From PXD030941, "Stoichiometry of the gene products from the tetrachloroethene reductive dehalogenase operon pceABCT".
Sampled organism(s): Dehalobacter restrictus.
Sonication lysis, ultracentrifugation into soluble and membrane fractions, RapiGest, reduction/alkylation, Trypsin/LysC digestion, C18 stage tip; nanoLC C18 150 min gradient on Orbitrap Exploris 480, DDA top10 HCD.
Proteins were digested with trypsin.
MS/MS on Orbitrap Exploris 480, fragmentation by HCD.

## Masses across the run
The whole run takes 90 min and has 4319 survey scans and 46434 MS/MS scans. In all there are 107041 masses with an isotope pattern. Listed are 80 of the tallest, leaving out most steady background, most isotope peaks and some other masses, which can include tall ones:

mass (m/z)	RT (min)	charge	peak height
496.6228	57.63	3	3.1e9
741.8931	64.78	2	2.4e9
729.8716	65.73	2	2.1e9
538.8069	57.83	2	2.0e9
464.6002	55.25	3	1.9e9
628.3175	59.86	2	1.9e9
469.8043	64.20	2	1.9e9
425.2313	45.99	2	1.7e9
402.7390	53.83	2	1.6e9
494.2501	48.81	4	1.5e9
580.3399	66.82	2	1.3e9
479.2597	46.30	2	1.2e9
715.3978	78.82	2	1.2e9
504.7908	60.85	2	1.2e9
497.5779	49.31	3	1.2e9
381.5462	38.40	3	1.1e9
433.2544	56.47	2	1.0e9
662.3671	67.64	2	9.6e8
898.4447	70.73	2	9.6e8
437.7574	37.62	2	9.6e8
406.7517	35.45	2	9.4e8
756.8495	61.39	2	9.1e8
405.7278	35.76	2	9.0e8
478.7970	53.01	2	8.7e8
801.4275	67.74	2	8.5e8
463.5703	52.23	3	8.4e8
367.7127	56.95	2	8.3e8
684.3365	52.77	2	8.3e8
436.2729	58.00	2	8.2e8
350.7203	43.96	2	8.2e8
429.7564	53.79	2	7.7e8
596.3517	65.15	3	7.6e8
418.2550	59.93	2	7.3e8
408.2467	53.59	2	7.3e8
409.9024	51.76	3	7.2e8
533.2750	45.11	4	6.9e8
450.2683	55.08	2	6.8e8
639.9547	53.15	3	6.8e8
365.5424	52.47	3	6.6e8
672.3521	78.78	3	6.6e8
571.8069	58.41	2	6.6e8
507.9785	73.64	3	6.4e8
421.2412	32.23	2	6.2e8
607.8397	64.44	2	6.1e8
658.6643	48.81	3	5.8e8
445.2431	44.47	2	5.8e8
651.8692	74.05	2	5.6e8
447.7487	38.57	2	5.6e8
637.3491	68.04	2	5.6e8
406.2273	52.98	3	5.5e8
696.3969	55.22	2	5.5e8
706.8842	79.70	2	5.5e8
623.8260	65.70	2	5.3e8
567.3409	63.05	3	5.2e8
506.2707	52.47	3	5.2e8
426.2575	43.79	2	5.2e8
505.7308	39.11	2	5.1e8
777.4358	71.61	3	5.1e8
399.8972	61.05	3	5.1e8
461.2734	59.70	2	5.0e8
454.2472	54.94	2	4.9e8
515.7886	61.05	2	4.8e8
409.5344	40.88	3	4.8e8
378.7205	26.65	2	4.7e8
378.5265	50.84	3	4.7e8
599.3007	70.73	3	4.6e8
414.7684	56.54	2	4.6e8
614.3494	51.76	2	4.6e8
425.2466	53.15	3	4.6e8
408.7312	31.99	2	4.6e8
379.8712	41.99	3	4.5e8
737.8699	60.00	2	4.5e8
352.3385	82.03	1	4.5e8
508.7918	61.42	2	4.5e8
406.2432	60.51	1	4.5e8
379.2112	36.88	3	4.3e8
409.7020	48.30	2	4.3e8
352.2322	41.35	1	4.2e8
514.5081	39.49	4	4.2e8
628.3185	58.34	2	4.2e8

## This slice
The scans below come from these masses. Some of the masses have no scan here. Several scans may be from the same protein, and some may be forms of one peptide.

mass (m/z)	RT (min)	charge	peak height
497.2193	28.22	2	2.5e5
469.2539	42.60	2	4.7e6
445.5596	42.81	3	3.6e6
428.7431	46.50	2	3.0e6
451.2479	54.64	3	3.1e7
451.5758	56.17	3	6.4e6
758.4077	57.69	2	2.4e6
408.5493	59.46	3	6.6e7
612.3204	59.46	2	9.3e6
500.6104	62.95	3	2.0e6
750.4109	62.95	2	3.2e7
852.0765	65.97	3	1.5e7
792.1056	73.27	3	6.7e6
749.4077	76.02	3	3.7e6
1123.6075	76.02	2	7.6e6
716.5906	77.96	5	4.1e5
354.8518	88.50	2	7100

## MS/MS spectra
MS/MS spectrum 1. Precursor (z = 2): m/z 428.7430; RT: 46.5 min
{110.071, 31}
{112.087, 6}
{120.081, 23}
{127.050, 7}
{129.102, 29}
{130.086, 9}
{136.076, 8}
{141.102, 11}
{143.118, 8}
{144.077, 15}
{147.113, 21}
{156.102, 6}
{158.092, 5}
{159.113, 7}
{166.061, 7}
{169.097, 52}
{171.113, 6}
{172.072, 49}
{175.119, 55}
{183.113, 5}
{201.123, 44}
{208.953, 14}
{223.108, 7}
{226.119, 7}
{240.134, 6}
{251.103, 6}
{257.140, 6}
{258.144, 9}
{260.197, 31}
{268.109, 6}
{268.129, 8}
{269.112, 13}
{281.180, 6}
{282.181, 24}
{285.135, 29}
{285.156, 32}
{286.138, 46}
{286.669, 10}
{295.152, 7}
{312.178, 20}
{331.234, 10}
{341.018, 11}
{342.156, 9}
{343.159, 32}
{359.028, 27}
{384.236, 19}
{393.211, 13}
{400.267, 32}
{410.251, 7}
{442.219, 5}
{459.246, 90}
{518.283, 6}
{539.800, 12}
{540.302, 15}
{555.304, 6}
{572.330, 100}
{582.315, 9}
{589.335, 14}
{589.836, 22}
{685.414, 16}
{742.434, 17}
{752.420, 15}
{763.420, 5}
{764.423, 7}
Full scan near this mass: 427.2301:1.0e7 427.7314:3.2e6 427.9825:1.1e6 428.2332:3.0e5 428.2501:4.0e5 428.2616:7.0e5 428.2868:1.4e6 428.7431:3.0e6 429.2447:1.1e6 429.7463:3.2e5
Best hit: NGLIFHR, secure, 99%
Source protein: Peptidyl-prolyl cis-trans isomerase (GQ588_03165, A0A857DGW0)
Ions assigned: imm H = 110.071; imm R-NH3 = 112.087; imm F = 120.081; internal GL-CO = 143.118; a2+ = 144.077; y1-NH3+ = 158.092; internal GL = 171.113; b2+ = 172.072; y1+ = 175.119; internal FH-CO = 257.140; b3-NH3+ = 268.129; internal FH = 285.135; b3+ = 285.156; y4++ = 286.669; y2-NH3+ = 295.152; y2+ = 312.178; y3-NH3+ = 442.219; y3+ = 459.246; y4-NH3+ = 555.304; y4+ = 572.330; y5+ = 685.414; y6+ = 742.434

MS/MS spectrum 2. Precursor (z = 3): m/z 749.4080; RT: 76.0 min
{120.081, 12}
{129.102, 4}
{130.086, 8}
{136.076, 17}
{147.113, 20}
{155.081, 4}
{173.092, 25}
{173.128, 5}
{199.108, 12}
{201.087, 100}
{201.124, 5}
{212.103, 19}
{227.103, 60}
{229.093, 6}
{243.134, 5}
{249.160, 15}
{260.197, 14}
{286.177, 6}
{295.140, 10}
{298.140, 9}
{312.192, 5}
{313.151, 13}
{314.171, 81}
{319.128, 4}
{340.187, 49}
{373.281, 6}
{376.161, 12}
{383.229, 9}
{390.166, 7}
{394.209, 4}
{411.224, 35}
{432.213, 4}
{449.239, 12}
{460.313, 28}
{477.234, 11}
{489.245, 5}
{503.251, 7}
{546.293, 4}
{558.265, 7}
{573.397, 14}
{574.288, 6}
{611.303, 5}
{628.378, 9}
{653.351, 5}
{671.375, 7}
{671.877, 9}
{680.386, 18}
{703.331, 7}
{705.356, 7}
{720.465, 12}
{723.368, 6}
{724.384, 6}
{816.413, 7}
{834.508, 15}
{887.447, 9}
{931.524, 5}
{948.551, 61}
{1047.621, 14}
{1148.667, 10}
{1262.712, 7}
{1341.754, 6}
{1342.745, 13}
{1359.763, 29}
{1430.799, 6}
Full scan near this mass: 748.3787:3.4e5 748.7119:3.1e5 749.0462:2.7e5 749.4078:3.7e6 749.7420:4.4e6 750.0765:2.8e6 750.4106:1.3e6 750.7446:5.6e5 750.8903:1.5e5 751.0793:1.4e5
Best hit: AELYPEIAPNTVNNFISLIK, secure, 99%
Source protein: Peptidyl-prolyl cis-trans isomerase (GQ588_03165, A0A857DGW0)
Ions assigned: imm F = 120.081; y1-H2O+ = 129.102; y1-NH3+ = 130.086; imm Y = 136.076; y1+ = 147.113; a2+ = 173.092; internal TV-CO = 173.128; internal PE-CO = 199.108; b2+ = 201.087; internal TV = 201.124; internal PN = 212.103; internal PE = 227.103; internal NN = 229.093; internal EL = 243.134; y2+ = 260.197; a3+ = 286.177; internal PNT-H2O = 295.140; internal PNT = 313.151; b3+ = 314.171; internal PEI = 340.187; y3+ = 373.281; internal NNF = 376.161; internal YPE = 390.166; internal PEIA = 411.224; a4+ = 449.239; y4+ = 460.313; b4+ = 477.234; internal NNFI = 489.245; internal ELYP = 503.251; a5+ = 546.293; y5+ = 573.397; b5+ = 574.288; y12-H2O++ = 671.375; y12-NH3++ = 671.877; y12++ = 680.386; b6+ = 703.331; y6+ = 720.465; b7+ = 816.413; y7+ = 834.508; b8+ = 887.447; y8-NH3+ = 931.524; y8+ = 948.551; y9+ = 1047.621; y10+ = 1148.667; y11+ = 1262.712; y12-H2O+ = 1341.754; y12-NH3+ = 1342.745; y12+ = 1359.763; y13+ = 1430.799

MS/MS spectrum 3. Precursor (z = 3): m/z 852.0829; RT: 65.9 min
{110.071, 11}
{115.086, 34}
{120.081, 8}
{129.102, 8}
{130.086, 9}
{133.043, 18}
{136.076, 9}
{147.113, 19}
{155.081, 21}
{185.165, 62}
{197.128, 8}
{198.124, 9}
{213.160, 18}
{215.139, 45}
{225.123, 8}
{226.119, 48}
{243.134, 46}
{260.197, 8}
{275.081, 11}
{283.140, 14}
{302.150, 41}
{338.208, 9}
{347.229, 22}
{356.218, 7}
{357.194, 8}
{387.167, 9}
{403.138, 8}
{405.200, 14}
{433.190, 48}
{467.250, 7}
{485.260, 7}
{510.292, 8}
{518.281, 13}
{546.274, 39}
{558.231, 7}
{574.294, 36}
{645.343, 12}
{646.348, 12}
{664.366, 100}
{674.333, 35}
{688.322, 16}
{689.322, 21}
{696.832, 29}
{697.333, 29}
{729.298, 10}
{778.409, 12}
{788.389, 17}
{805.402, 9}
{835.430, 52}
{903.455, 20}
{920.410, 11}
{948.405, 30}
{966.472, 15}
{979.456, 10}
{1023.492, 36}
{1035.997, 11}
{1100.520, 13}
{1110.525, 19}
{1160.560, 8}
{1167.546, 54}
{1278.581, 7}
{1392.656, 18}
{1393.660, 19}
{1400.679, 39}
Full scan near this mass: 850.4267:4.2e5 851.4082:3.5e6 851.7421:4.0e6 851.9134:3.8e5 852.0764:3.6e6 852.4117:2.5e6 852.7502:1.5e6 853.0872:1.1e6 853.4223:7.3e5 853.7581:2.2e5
Best hit: VIPGFMIQGGC(cam)PQGSGMGNPGYSIK picked at isotope +2, probable, 90%
Source protein: Peptidyl-prolyl cis-trans isomerase (GQ588_03165, A0A857DGW0)
Ions assigned: imm F = 120.081; y1-H2O+ = 129.102; y1-NH3+ = 130.086; imm C(cam) = 133.043; imm Y = 136.076; y1+ = 147.113; internal PG = 155.081; a2+ = 185.165; internal PQ-CO = 198.124; b2+ = 213.160; internal PQ = 226.119; y2+ = 260.197; internal GGC(cam) = 275.081; internal PQG = 283.140; internal PGF = 302.150; y3+ = 347.229; internal QGGC(cam) = 403.138; internal PGFM = 433.190; y4+ = 510.292; internal PGFMI = 546.274; internal PQGSGM = 558.231; b6+ = 645.343; b6+ isotope = 646.348; y6+ = 664.366; internal PGFMIQ = 674.333; y14-NH3++ = 688.322; y14++ = 696.832; y14++ isotope = 697.333; y7+ = 778.409; y8+ = 835.430; y9+ = 966.472; y10+ = 1023.492; y11+ = 1110.525; b11+ = 1160.560; y12+ = 1167.546; y13-NH3+ = 1278.581; y14+ = 1392.656; y14+ isotope = 1393.660

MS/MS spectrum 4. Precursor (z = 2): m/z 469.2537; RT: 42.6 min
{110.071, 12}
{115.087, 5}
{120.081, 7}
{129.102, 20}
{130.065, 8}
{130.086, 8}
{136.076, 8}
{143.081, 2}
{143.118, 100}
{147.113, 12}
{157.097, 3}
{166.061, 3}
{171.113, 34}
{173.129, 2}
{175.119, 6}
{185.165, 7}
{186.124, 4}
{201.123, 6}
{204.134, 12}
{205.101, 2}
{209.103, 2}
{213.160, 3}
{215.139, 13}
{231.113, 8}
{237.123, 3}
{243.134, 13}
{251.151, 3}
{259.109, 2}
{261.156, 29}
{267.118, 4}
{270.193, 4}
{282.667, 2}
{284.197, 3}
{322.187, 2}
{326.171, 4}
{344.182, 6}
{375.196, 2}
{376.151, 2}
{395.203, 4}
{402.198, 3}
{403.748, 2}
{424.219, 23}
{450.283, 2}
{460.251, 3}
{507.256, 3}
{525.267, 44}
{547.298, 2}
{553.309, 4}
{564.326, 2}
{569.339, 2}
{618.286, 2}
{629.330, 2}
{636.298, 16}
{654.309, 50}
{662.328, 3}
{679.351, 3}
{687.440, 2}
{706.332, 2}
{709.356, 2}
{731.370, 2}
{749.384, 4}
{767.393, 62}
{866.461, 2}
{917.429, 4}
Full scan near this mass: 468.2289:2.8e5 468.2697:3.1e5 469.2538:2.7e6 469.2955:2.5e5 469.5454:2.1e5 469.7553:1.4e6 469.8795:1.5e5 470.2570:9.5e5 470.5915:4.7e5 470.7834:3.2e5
Best hit: AVIETYGGK, secure, 99%
Ions assigned: y1-H2O+ = 129.102; y1-NH3+ = 130.086; imm Y = 136.076; a2+ = 143.118; y1+ = 147.113; b2+ = 171.113; internal VI-CO = 185.165; y2-H2O+ = 186.124; y2+ = 204.134; internal VI = 213.160; internal IE-CO = 215.139; internal IE = 243.134; y3+ = 261.156; b3+ = 284.197; internal IET-H2O = 326.171; internal IET = 344.182; y7-H2O++ = 375.196; y4+ = 424.219; precursor-H2O++ = 460.251; y5-H2O+ = 507.256; y5+ = 525.267; y6-H2O+ = 636.298; y6+ = 654.309; y7-H2O+ = 749.384; y7+ = 767.393; y8+ = 866.461

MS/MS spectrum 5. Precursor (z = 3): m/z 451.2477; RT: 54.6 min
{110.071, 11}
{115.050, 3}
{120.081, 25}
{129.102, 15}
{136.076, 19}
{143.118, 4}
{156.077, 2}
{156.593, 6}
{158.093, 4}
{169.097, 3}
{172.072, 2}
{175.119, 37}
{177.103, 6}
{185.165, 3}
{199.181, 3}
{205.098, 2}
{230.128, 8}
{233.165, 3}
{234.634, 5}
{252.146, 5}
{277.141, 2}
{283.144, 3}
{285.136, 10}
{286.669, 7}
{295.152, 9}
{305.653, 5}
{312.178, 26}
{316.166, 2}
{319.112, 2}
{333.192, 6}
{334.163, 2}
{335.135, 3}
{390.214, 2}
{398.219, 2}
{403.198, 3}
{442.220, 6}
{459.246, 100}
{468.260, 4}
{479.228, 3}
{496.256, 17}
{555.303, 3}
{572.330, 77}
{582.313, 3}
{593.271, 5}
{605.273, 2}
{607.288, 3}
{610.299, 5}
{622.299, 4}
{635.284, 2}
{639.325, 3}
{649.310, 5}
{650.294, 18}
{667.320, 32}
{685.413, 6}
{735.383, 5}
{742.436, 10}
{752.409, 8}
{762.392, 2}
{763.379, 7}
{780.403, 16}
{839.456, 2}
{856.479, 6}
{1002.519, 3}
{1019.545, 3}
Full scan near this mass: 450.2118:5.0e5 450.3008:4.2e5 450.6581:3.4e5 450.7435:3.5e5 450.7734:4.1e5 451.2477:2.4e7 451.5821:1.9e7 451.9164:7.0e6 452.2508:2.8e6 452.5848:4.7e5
Against scan 1, the neutral mass is about 495.25 Da heavier. Recurring here: that scan's y1+, y2+, y3+, y4+, y4++, y5+ and y6+. Shifted by that mass: scan 1's b2+ to 667.320 (b6+ here), b3+ to 780.403 (b7+ here).
Best hit: KGFYNGLIFHR, secure, 99%
Source protein: Peptidyl-prolyl cis-trans isomerase (GQ588_03165, A0A857DGW0)
Ions assigned: imm H = 110.071; imm F = 120.081; imm Y = 136.076; y2++ = 156.593; y1-NH3+ = 158.093; b2-NH3+ = 169.097; internal NG = 172.072; y1+ = 175.119; internal GF-CO = 177.103; internal GF = 205.098; y3++ = 230.128; internal FH = 285.136; y4++ = 286.669; y2-NH3+ = 295.152; b5++ = 305.653; y2+ = 312.178; b3-NH3+ = 316.166; b3+ = 333.192; b6++ = 334.163; internal YNG = 335.135; internal IFH = 398.219; y3-NH3+ = 442.220; y3+ = 459.246; a4+ = 468.260; b4-NH3+ = 479.228; b4+ = 496.256; y4-NH3+ = 555.303; y4+ = 572.330; b5-NH3+ = 593.271; b5+ = 610.299; a6+ = 639.325; b6-H2O+ = 649.310; b6-NH3+ = 650.294; b6+ = 667.320; y5+ = 685.413; y6+ = 742.436; a7+ = 752.409; b7-H2O+ = 762.392; b7-NH3+ = 763.379; b7+ = 780.403; y7-NH3+ = 839.456; y7+ = 856.479; y8-NH3+ = 1002.519; y8+ = 1019.545

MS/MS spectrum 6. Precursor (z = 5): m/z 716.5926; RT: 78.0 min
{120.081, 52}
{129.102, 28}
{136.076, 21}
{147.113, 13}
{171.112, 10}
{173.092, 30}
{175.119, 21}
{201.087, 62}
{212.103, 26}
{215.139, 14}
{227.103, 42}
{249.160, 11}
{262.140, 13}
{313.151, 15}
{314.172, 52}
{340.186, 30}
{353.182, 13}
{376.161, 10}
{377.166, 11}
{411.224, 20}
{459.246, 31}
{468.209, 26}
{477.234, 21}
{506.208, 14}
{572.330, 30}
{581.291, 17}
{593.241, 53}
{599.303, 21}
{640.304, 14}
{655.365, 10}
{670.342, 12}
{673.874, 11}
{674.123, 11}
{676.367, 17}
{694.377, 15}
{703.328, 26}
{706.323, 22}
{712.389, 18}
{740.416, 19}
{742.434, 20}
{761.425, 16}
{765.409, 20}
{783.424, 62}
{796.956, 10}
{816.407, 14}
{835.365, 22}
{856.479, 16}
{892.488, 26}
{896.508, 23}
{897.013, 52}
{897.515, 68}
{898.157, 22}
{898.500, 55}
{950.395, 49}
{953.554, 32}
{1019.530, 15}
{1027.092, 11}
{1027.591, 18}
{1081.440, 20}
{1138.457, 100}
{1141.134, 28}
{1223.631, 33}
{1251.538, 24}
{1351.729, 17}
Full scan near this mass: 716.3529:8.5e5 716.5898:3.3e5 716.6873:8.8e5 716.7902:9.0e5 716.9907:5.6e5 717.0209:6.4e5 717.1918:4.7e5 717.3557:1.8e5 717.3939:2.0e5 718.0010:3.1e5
Relative to scan 2, this peptide measures about 1332.72 Da heavier. The peaks in common include that scan's b2+, b3+, b4+, b6+ and b7+.
Best hit: AELYPEIAPNTVNNFISLIKKGFYNGLIFHR, secure, 99%
Source protein: Peptidyl-prolyl cis-trans isomerase (GQ588_03165, A0A857DGW0)
Ions assigned: imm F = 120.081; imm Y = 136.076; a2+ = 173.092; y1+ = 175.119; b2+ = 201.087; internal PNT = 313.151; b3+ = 314.172; internal PEI = 340.186; internal NNF = 376.161; internal PEIA = 411.224; y3+ = 459.246; b4+ = 477.234; y4+ = 572.330; internal PNTVNN = 640.304; y11++ = 676.367; b6+ = 703.328; y12++ = 740.416; y6+ = 742.434; y13++ = 796.956; b7+ = 816.407; y7+ = 856.479; y15++ = 897.013; y15++ isotope = 897.515; y23+++ = 898.157; y16++ = 953.554; y17++ = 1027.092; y17++ isotope = 1027.591; y19++ = 1141.134; y10+ = 1223.631; y11+ = 1351.729
Probably mixed in: ELQDIIAILGMDELSEDDK/3 at m/z 716.35, with y1+ = 147.113; y2+ = 262.140; y3+ = 377.166; y4+ = 506.208; y5+ = 593.241; b5+ = 599.303; y6+ = 706.323; b6+ = 712.389; b7+ = 783.424; y7+ = 835.365; b8+ = 896.508; y8+ = 950.395; y9+ = 1081.440; y10+ = 1138.457; y11+ = 1251.538

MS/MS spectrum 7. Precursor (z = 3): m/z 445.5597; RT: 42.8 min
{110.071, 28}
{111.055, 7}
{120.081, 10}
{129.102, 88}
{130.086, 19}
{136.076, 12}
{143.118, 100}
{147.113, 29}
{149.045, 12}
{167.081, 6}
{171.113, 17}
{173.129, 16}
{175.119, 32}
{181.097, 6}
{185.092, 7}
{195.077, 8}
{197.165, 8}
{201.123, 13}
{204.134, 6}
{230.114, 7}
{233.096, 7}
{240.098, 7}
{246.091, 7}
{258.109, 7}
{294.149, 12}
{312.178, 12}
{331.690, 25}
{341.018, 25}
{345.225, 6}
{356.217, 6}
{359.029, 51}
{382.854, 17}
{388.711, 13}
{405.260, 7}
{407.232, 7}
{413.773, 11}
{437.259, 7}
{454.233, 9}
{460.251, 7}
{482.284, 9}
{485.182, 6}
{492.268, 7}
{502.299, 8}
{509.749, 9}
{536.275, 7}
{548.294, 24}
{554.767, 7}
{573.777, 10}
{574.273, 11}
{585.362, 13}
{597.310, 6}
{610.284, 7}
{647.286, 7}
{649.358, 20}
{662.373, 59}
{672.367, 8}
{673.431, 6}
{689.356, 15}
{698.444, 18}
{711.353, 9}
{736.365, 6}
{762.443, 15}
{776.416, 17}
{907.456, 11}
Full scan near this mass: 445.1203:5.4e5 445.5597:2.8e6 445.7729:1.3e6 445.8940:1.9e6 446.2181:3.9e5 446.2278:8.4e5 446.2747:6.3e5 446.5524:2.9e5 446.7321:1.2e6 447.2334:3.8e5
Best hit: not identified

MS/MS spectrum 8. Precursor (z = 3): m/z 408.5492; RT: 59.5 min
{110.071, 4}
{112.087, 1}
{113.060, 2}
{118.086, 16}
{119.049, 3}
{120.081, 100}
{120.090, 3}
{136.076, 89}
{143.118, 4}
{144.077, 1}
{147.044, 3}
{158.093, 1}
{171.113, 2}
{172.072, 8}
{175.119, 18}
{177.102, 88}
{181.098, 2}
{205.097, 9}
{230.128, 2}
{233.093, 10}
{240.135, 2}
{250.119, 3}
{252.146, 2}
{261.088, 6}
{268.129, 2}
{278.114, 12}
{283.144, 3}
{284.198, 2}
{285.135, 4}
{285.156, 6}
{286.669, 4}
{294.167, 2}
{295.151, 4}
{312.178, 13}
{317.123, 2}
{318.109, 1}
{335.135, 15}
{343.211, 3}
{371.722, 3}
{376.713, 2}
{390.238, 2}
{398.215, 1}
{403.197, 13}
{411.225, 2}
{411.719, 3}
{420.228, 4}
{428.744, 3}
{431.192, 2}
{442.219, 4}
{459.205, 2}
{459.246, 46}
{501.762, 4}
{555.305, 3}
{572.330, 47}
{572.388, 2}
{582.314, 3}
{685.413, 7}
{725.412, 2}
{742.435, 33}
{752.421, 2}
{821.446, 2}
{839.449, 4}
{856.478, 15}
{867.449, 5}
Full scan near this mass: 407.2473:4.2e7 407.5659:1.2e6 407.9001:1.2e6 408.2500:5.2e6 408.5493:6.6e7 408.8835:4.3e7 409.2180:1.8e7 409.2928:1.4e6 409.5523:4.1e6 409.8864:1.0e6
Relative to scan 5, this peptide measures about 128.10 Da lighter. Shared peaks include that scan's y2+, y3+, y3++, y4+, y4++, y5+, y6+ and y7+. Moved by the same mass: that scan's b3+ to 205.097 (b2+ here).
Best hit: GFYNGLIFHR, secure, 99%
Source protein: Peptidyl-prolyl cis-trans isomerase (GQ588_03165, A0A857DGW0)
Ions assigned: imm H = 110.071; imm R-NH3 = 112.087; imm F = 120.081; imm Y = 136.076; internal GL-CO = 143.118; internal NG-CO = 144.077; y1-NH3+ = 158.093; internal GL = 171.113; internal NG = 172.072; y1+ = 175.119; a2+ = 177.102; b2+ = 205.097; y3++ = 230.128; internal YN-CO = 250.119; internal YN = 278.114; internal GLI = 284.198; internal FH = 285.135; internal NGL = 285.156; y4++ = 286.669; y2-H2O+ = 294.167; y2-NH3+ = 295.151; y2+ = 312.178; internal YNG = 335.135; y5++ = 343.211; y6++ = 371.722; y7-NH3++ = 420.228; y7++ = 428.744; y3-NH3+ = 442.219; y3+ = 459.246; y8-NH3++ = 501.762; y4-NH3+ = 555.305; y4+ = 572.330; y5+ = 685.413; y6-NH3+ = 725.412; y6+ = 742.435; y7-NH3+ = 839.449; y7+ = 856.478

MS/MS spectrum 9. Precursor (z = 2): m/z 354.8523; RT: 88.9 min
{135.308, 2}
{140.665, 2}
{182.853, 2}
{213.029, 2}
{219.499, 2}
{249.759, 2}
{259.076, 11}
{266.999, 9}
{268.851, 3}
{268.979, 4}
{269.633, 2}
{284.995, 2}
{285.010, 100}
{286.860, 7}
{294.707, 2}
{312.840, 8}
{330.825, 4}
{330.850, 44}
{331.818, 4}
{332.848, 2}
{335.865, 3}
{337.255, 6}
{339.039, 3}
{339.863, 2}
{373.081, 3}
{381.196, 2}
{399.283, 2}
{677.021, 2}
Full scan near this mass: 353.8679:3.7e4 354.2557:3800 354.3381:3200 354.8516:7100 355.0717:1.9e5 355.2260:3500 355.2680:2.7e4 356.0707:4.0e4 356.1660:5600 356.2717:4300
Best hit: unknown

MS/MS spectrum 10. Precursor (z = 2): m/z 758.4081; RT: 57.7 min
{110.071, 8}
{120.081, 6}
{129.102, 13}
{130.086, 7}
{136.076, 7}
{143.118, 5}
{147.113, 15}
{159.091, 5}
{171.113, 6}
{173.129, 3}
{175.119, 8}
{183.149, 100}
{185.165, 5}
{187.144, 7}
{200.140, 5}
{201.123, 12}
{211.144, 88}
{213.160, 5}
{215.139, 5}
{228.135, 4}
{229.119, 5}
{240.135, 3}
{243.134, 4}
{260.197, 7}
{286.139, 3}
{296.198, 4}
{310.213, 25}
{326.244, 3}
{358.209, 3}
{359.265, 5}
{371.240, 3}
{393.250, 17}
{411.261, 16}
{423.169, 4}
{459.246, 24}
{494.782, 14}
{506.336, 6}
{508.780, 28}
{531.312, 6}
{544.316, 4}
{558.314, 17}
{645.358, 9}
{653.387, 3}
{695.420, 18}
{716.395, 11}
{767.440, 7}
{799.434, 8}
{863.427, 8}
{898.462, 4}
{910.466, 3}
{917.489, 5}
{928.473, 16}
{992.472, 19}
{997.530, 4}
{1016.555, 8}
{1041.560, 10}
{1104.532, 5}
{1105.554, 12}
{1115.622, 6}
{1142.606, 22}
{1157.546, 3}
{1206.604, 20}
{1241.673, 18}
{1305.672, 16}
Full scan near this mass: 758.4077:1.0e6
Best hit: PIVTIEM(ox)ANGDVIK, secure, 99%
Source protein: Peptidyl-prolyl cis-trans isomerase (GQ588_03165, A0A857DGW0)
Ions assigned: y1-H2O+ = 129.102; y1-NH3+ = 130.086; y1+ = 147.113; internal VT-CO = 173.129; a2+ = 183.149; internal IV-CO = 185.165; internal TI-CO = 187.144; internal VT = 201.123; b2+ = 211.144; internal IV = 213.160; internal TI = 215.139; internal IE = 243.134; y2+ = 260.197; b3+ = 310.213; y3+ = 359.265; b4-H2O+ = 393.250; b4+ = 411.261; b5-H2O+ = 506.336; y5+ = 531.312; y6+ = 645.358; b6+ = 653.387; y7+ = 716.395; y8-CH4SO+ = 799.434; y8+ = 863.427; y9-CH4SO+ = 928.473; y9+ = 992.472; y10-CH4SO+ = 1041.560; y10+ = 1105.554; y11-CH4SO+ = 1142.606; b11+ = 1157.546; y11+ = 1206.604; y12-CH4SO+ = 1241.673; y12+ = 1305.672

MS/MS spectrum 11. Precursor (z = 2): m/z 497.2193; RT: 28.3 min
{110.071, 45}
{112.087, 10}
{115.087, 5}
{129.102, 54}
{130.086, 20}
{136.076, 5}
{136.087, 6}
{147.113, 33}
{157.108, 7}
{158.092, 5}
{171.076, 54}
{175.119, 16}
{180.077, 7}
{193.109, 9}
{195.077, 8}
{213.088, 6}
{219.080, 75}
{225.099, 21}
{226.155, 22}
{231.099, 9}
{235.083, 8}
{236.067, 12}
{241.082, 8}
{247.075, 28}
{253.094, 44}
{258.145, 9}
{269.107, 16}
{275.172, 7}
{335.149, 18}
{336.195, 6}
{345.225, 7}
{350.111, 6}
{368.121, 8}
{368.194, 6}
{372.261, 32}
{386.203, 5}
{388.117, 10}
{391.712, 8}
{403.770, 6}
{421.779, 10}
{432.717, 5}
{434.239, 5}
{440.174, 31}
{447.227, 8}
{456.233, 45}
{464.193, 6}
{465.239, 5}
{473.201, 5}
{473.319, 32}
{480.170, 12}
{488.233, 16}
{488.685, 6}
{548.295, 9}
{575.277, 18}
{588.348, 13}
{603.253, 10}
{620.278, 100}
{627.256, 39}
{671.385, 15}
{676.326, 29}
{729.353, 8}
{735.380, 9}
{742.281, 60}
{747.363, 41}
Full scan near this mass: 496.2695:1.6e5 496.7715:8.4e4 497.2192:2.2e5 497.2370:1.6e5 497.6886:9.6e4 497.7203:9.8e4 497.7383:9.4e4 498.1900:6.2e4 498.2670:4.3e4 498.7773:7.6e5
Best hit: DMATGNEQK, secure, 99%
Ions assigned: y1-H2O+ = 129.102; y1-NH3+ = 130.086; y1+ = 147.113; a2+ = 219.080; b2+ = 247.075; y2-NH3+ = 258.145; y2+ = 275.172; y3-H2O+ = 386.203; y5+ = 575.277; y6+ = 676.326; y7-H2O+ = 729.353; y7+ = 747.363

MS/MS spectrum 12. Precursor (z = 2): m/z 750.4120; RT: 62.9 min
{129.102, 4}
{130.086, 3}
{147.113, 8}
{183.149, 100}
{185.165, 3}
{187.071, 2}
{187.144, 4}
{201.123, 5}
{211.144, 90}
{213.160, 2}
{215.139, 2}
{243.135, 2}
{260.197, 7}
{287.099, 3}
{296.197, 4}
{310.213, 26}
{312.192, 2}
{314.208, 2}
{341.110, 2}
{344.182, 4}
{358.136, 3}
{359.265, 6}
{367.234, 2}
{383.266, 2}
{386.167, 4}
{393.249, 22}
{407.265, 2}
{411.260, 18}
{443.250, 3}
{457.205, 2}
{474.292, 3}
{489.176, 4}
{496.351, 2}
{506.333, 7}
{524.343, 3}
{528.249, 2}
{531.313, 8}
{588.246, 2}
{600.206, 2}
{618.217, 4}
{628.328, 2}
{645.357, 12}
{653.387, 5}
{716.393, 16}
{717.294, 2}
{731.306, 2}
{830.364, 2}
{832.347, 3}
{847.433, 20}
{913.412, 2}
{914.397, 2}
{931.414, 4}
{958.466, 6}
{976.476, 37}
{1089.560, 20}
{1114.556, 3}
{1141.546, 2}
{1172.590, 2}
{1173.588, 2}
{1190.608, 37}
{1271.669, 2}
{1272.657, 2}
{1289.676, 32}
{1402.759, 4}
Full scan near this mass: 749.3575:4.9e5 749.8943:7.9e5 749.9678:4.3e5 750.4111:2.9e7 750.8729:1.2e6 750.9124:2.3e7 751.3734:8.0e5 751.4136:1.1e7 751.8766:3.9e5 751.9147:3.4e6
Compared with scan 10, this peptide measures about 15.99 Da lighter. Shared peaks include that scan's b4+, b6+, y1+, y2+, y3+, y5+, y6+ and y7+. Moved by the same mass: scan 10's b11+ to 1141.546, y8+ to 847.433, y9+ to 976.476, y10+ to 1089.560, y11+ to 1190.608.
Best hit: PIVTIEMANGDVIK, secure, 99%
Source protein: Peptidyl-prolyl cis-trans isomerase (GQ588_03165, A0A857DGW0)
Ions assigned: y1-H2O+ = 129.102; y1-NH3+ = 130.086; y1+ = 147.113; a2+ = 183.149; internal IV-CO = 185.165; internal TI-CO = 187.144; internal VT = 201.123; b2+ = 211.144; internal IV = 213.160; internal TI = 215.139; internal IE = 243.135; y2+ = 260.197; internal NGD = 287.099; internal IVT-H2O = 296.197; b3+ = 310.213; internal IVT = 314.208; internal TIE = 344.182; internal ANGD = 358.136; y3+ = 359.265; a4+ = 383.266; internal NGDV = 386.167; b4-H2O+ = 393.249; b4+ = 411.260; internal VTIE = 443.250; y4+ = 474.292; a5+ = 496.351; b5-H2O+ = 506.333; b5+ = 524.343; y5+ = 531.313; y6-NH3+ = 628.328; y6+ = 645.357; b6+ = 653.387; y7+ = 716.393; y8+ = 847.433; y9-H2O+ = 958.466; y9+ = 976.476; y10+ = 1089.560; b11+ = 1141.546; y11-H2O+ = 1172.590; y11-NH3+ = 1173.588; y11+ = 1190.608; y12-H2O+ = 1271.669; y12-NH3+ = 1272.657; y12+ = 1289.676; y13+ = 1402.759

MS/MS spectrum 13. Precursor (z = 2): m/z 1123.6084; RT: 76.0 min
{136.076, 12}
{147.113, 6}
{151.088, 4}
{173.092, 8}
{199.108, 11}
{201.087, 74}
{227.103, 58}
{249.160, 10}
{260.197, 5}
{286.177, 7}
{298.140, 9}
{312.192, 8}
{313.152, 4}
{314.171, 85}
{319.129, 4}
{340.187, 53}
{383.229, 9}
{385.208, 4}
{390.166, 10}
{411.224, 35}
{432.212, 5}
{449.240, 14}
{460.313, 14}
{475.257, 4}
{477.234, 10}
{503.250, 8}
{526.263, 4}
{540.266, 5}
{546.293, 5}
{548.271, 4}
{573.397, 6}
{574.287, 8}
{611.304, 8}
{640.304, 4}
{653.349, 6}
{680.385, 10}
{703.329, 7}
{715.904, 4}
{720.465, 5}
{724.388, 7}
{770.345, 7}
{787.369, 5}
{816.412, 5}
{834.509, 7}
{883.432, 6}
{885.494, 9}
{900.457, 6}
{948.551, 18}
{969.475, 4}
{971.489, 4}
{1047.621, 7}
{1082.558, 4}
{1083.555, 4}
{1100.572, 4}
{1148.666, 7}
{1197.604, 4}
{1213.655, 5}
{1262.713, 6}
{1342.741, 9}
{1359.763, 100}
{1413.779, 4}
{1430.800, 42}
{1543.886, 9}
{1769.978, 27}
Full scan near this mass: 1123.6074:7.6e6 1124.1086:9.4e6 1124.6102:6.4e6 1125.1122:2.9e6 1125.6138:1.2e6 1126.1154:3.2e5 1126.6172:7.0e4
The same neutral mass as scan 2, at another charge and at about the same time. Shared peaks include that scan's y7+, y8+, y9+, y10+, y11+, y12+, y12++ and y13+.
Best hit: AELYPEIAPNTVNNFISLIK, secure, 99%
Source protein: Peptidyl-prolyl cis-trans isomerase (GQ588_03165, A0A857DGW0)
Ions assigned: imm Y = 136.076; y1+ = 147.113; a2+ = 173.092; internal PE-CO = 199.108; b2+ = 201.087; internal PE = 227.103; y2+ = 260.197; a3+ = 286.177; internal PNT = 313.152; b3+ = 314.171; internal PEI = 340.187; internal YPE = 390.166; internal PEIA = 411.224; a4+ = 449.240; y4+ = 460.313; b4+ = 477.234; internal ELYP = 503.250; internal PNTVN = 526.263; a5+ = 546.293; y5+ = 573.397; b5+ = 574.287; internal PNTVNN = 640.304; y12++ = 680.385; b6+ = 703.329; y13++ = 715.904; y6+ = 720.465; b7+ = 816.412; y7+ = 834.509; y16++ = 885.494; y8+ = 948.551; y9+ = 1047.621; y10+ = 1148.666; y11+ = 1262.713; y12-NH3+ = 1342.741; y12+ = 1359.763; y13-NH3+ = 1413.779; y13+ = 1430.800; y14+ = 1543.886; y16+ = 1769.978

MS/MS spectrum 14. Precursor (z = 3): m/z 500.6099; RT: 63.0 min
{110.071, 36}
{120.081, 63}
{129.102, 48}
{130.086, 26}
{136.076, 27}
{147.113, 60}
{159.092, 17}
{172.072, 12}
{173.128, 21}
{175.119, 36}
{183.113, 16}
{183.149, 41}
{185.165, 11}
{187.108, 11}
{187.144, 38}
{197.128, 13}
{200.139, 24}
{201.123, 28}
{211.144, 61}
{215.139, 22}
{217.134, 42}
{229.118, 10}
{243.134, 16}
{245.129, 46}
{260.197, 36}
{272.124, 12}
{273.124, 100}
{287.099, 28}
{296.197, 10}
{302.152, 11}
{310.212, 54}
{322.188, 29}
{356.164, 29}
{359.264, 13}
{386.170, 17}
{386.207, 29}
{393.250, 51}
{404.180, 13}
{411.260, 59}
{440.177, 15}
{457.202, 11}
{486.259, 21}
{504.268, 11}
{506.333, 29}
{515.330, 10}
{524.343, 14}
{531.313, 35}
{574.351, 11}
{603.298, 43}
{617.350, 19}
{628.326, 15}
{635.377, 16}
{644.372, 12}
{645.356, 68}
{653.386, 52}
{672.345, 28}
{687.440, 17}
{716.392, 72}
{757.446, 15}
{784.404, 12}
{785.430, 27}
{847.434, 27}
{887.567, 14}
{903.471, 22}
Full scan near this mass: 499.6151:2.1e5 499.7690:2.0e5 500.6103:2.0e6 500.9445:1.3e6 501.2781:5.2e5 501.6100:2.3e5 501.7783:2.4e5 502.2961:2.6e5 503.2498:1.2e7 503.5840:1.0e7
The same neutral mass as scan 12, at another charge and at about the same time. The peaks in common include scan 12's b6+, y1+, y2+, y3+, y5+, y6+, y7+ and y8+.
Best hit: PIVTIEMANGDVIK, secure, 99%
Source protein: Peptidyl-prolyl cis-trans isomerase (GQ588_03165, A0A857DGW0)
Ions assigned: y1-H2O+ = 129.102; y1-NH3+ = 130.086; y1+ = 147.113; a2+ = 183.149; b2+ = 211.144; y2+ = 260.197; internal GDV = 272.124; internal NGD = 287.099; b3+ = 310.212; y3+ = 359.264; internal NGDV = 386.170; b4-H2O+ = 393.250; b4+ = 411.260; b5-H2O+ = 506.333; b5+ = 524.343; y5+ = 531.313; y6-NH3+ = 628.326; b6-H2O+ = 635.377; y6+ = 645.356; b6+ = 653.386; y7+ = 716.392; y8+ = 847.434

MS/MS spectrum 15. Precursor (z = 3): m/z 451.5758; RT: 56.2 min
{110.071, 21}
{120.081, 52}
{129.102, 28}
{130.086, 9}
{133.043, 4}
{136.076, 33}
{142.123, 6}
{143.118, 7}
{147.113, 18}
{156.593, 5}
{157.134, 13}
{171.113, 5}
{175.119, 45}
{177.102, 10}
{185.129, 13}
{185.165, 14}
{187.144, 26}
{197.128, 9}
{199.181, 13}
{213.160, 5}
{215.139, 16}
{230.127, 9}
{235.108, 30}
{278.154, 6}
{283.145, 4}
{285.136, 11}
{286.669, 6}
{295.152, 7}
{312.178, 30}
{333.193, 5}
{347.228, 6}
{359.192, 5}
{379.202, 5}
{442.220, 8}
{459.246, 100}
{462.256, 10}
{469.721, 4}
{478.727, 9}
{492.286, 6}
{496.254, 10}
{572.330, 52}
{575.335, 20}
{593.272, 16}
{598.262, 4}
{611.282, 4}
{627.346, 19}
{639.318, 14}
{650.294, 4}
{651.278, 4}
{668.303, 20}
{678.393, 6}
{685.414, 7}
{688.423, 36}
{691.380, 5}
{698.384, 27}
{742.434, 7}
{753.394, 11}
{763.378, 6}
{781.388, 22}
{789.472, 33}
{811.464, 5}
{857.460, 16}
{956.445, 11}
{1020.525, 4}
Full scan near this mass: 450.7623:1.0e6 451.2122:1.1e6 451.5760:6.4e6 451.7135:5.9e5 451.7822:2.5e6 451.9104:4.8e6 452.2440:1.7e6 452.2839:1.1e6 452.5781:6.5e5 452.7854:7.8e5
Against scan 5, this peptide measures about 0.98 Da heavier. The peaks in common include that scan's y2+, y2++, y3+, y3++, y4+, y4++, y5+ and y6+. Moved by the same mass: scan 5's b5+ to 611.282, b6+ to 668.303, b7+ to 781.388, y7+ to 857.460, y8+ to 1020.525.
Best hit: KGFYN(deam)GLIFHR, secure, 99%
Source protein: Peptidyl-prolyl cis-trans isomerase (GQ588_03165, A0A857DGW0)
Ions assigned: imm H = 110.071; imm F = 120.081; imm Y = 136.076; internal GL-CO = 143.118; y2++ = 156.593; internal GL = 171.113; y1+ = 175.119; y3++ = 230.127; y4-NH3++ = 278.154; internal FH = 285.136; y4++ = 286.669; y2-NH3+ = 295.152; y2+ = 312.178; b3+ = 333.193; y3-NH3+ = 442.220; y3+ = 459.246; b4+ = 496.254; y4+ = 572.330; b5-H2O+ = 593.272; b5+ = 611.282; b6-H2O+ = 650.294; b6-NH3+ = 651.278; b6+ = 668.303; y5+ = 685.414; y6+ = 742.434; a7+ = 753.394; b7-H2O+ = 763.378; b7+ = 781.388; y7+ = 857.460; y8+ = 1020.525

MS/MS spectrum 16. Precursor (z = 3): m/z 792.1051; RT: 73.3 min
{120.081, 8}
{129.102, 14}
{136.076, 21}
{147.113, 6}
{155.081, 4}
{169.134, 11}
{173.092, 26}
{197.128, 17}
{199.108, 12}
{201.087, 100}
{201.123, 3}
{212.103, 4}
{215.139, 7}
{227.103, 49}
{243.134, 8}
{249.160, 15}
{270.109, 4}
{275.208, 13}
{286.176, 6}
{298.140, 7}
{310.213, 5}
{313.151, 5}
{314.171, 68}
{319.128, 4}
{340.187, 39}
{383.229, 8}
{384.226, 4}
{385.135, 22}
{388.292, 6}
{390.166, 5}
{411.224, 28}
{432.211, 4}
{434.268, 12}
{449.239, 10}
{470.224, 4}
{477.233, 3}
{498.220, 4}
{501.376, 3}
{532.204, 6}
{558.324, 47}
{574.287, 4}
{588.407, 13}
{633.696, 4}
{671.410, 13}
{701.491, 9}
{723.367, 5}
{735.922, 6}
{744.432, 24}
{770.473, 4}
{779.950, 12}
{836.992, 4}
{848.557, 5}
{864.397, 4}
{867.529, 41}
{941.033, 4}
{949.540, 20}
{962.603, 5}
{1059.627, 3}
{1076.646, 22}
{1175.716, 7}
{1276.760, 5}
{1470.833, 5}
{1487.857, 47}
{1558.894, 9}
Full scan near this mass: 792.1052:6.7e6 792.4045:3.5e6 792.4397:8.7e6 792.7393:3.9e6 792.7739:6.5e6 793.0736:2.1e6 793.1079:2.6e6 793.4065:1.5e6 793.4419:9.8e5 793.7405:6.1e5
Relative to scan 13, this peptide measures about 128.09 Da heavier. The peaks in common include that scan's b2+, b3+, b4+, b5+ and y1+. Shifted by that mass: scan 13's y2+ to 388.292 (y3+ here), y4+ to 588.407 (y5+ here), y5+ to 701.491 (y6+ here), y6+ to 848.557 (y7+ here), y7+ to 962.603 (y8+ here).
Best hit: AELYPEIAPNTVNNFISLIKK, secure, 99%
Source protein: Peptidyl-prolyl cis-trans isomerase (GQ588_03165, A0A857DGW0)
Ions assigned: imm F = 120.081; y1-H2O+ = 129.102; imm Y = 136.076; y1+ = 147.113; a2+ = 173.092; internal PE-CO = 199.108; b2+ = 201.087; internal TV = 201.123; internal PN = 212.103; internal PE = 227.103; y2+ = 275.208; a3+ = 286.176; internal PNT = 313.151; b3+ = 314.171; internal PEI = 340.187; y3+ = 388.292; internal YPE = 390.166; internal PEIA = 411.224; a4+ = 449.239; b4+ = 477.233; y4+ = 501.376; b5+ = 574.287; y5+ = 588.407; y6+ = 701.491; y13-NH3++ = 735.922; y13++ = 744.432; y14++ = 779.950; y7+ = 848.557; y17-NH3++ = 941.033; y17++ = 949.540; y8+ = 962.603; y9-NH3+ = 1059.627; y9+ = 1076.646; y10+ = 1175.716; y11+ = 1276.760; y13-NH3+ = 1470.833; y13+ = 1487.857; y14+ = 1558.894
Probably mixed in: ELLSEYEFPGDDIPVIPGSGLK/3 at m/z 792.41, with b2+ = 243.134; y6+ = 558.324; y7+ = 671.410; y8+ = 770.473; b7+ = 864.397; y9+ = 867.529

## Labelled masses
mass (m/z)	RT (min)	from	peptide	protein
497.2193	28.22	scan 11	DMATGNEQK	-
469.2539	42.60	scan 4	AVIETYGGK	-
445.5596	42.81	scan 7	unknown	-
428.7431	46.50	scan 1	NGLIFHR	Peptidyl-prolyl cis-trans isomerase (A0A857DGW0)
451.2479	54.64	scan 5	KGFYNGLIFHR	Peptidyl-prolyl cis-trans isomerase (A0A857DGW0)
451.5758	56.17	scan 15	KGFYN(deam)GLIFHR	Peptidyl-prolyl cis-trans isomerase (A0A857DGW0)
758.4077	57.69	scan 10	PIVTIEM(ox)ANGDVIK	Peptidyl-prolyl cis-trans isomerase (A0A857DGW0)
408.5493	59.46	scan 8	GFYNGLIFHR	Peptidyl-prolyl cis-trans isomerase (A0A857DGW0)
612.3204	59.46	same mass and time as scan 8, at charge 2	GFYNGLIFHR	Peptidyl-prolyl cis-trans isomerase (A0A857DGW0)
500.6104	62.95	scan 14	PIVTIEMANGDVIK	Peptidyl-prolyl cis-trans isomerase (A0A857DGW0)
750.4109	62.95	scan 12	PIVTIEMANGDVIK	Peptidyl-prolyl cis-trans isomerase (A0A857DGW0)
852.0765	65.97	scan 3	VIPGFMIQGGC(cam)PQGSGMGNPGYSIK picked at isotope +2	Peptidyl-prolyl cis-trans isomerase (A0A857DGW0)
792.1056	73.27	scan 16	AELYPEIAPNTVNNFISLIKK	Peptidyl-prolyl cis-trans isomerase (A0A857DGW0)
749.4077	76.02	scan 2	AELYPEIAPNTVNNFISLIK	Peptidyl-prolyl cis-trans isomerase (A0A857DGW0)
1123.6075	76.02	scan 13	AELYPEIAPNTVNNFISLIK	Peptidyl-prolyl cis-trans isomerase (A0A857DGW0)
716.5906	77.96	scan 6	AELYPEIAPNTVNNFISLIKKGFYNGLIFHR	Peptidyl-prolyl cis-trans isomerase (A0A857DGW0)
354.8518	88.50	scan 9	unknown	-

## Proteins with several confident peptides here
- Scans 1, 2, 3, 5, 6, 8, 10, 12, 13, 14, 15 and 16: 8 peptides of Peptidyl-prolyl cis-trans isomerase (GQ588_03165, A0A857DGW0). These scans cover residues 4-73 of its 172 residues.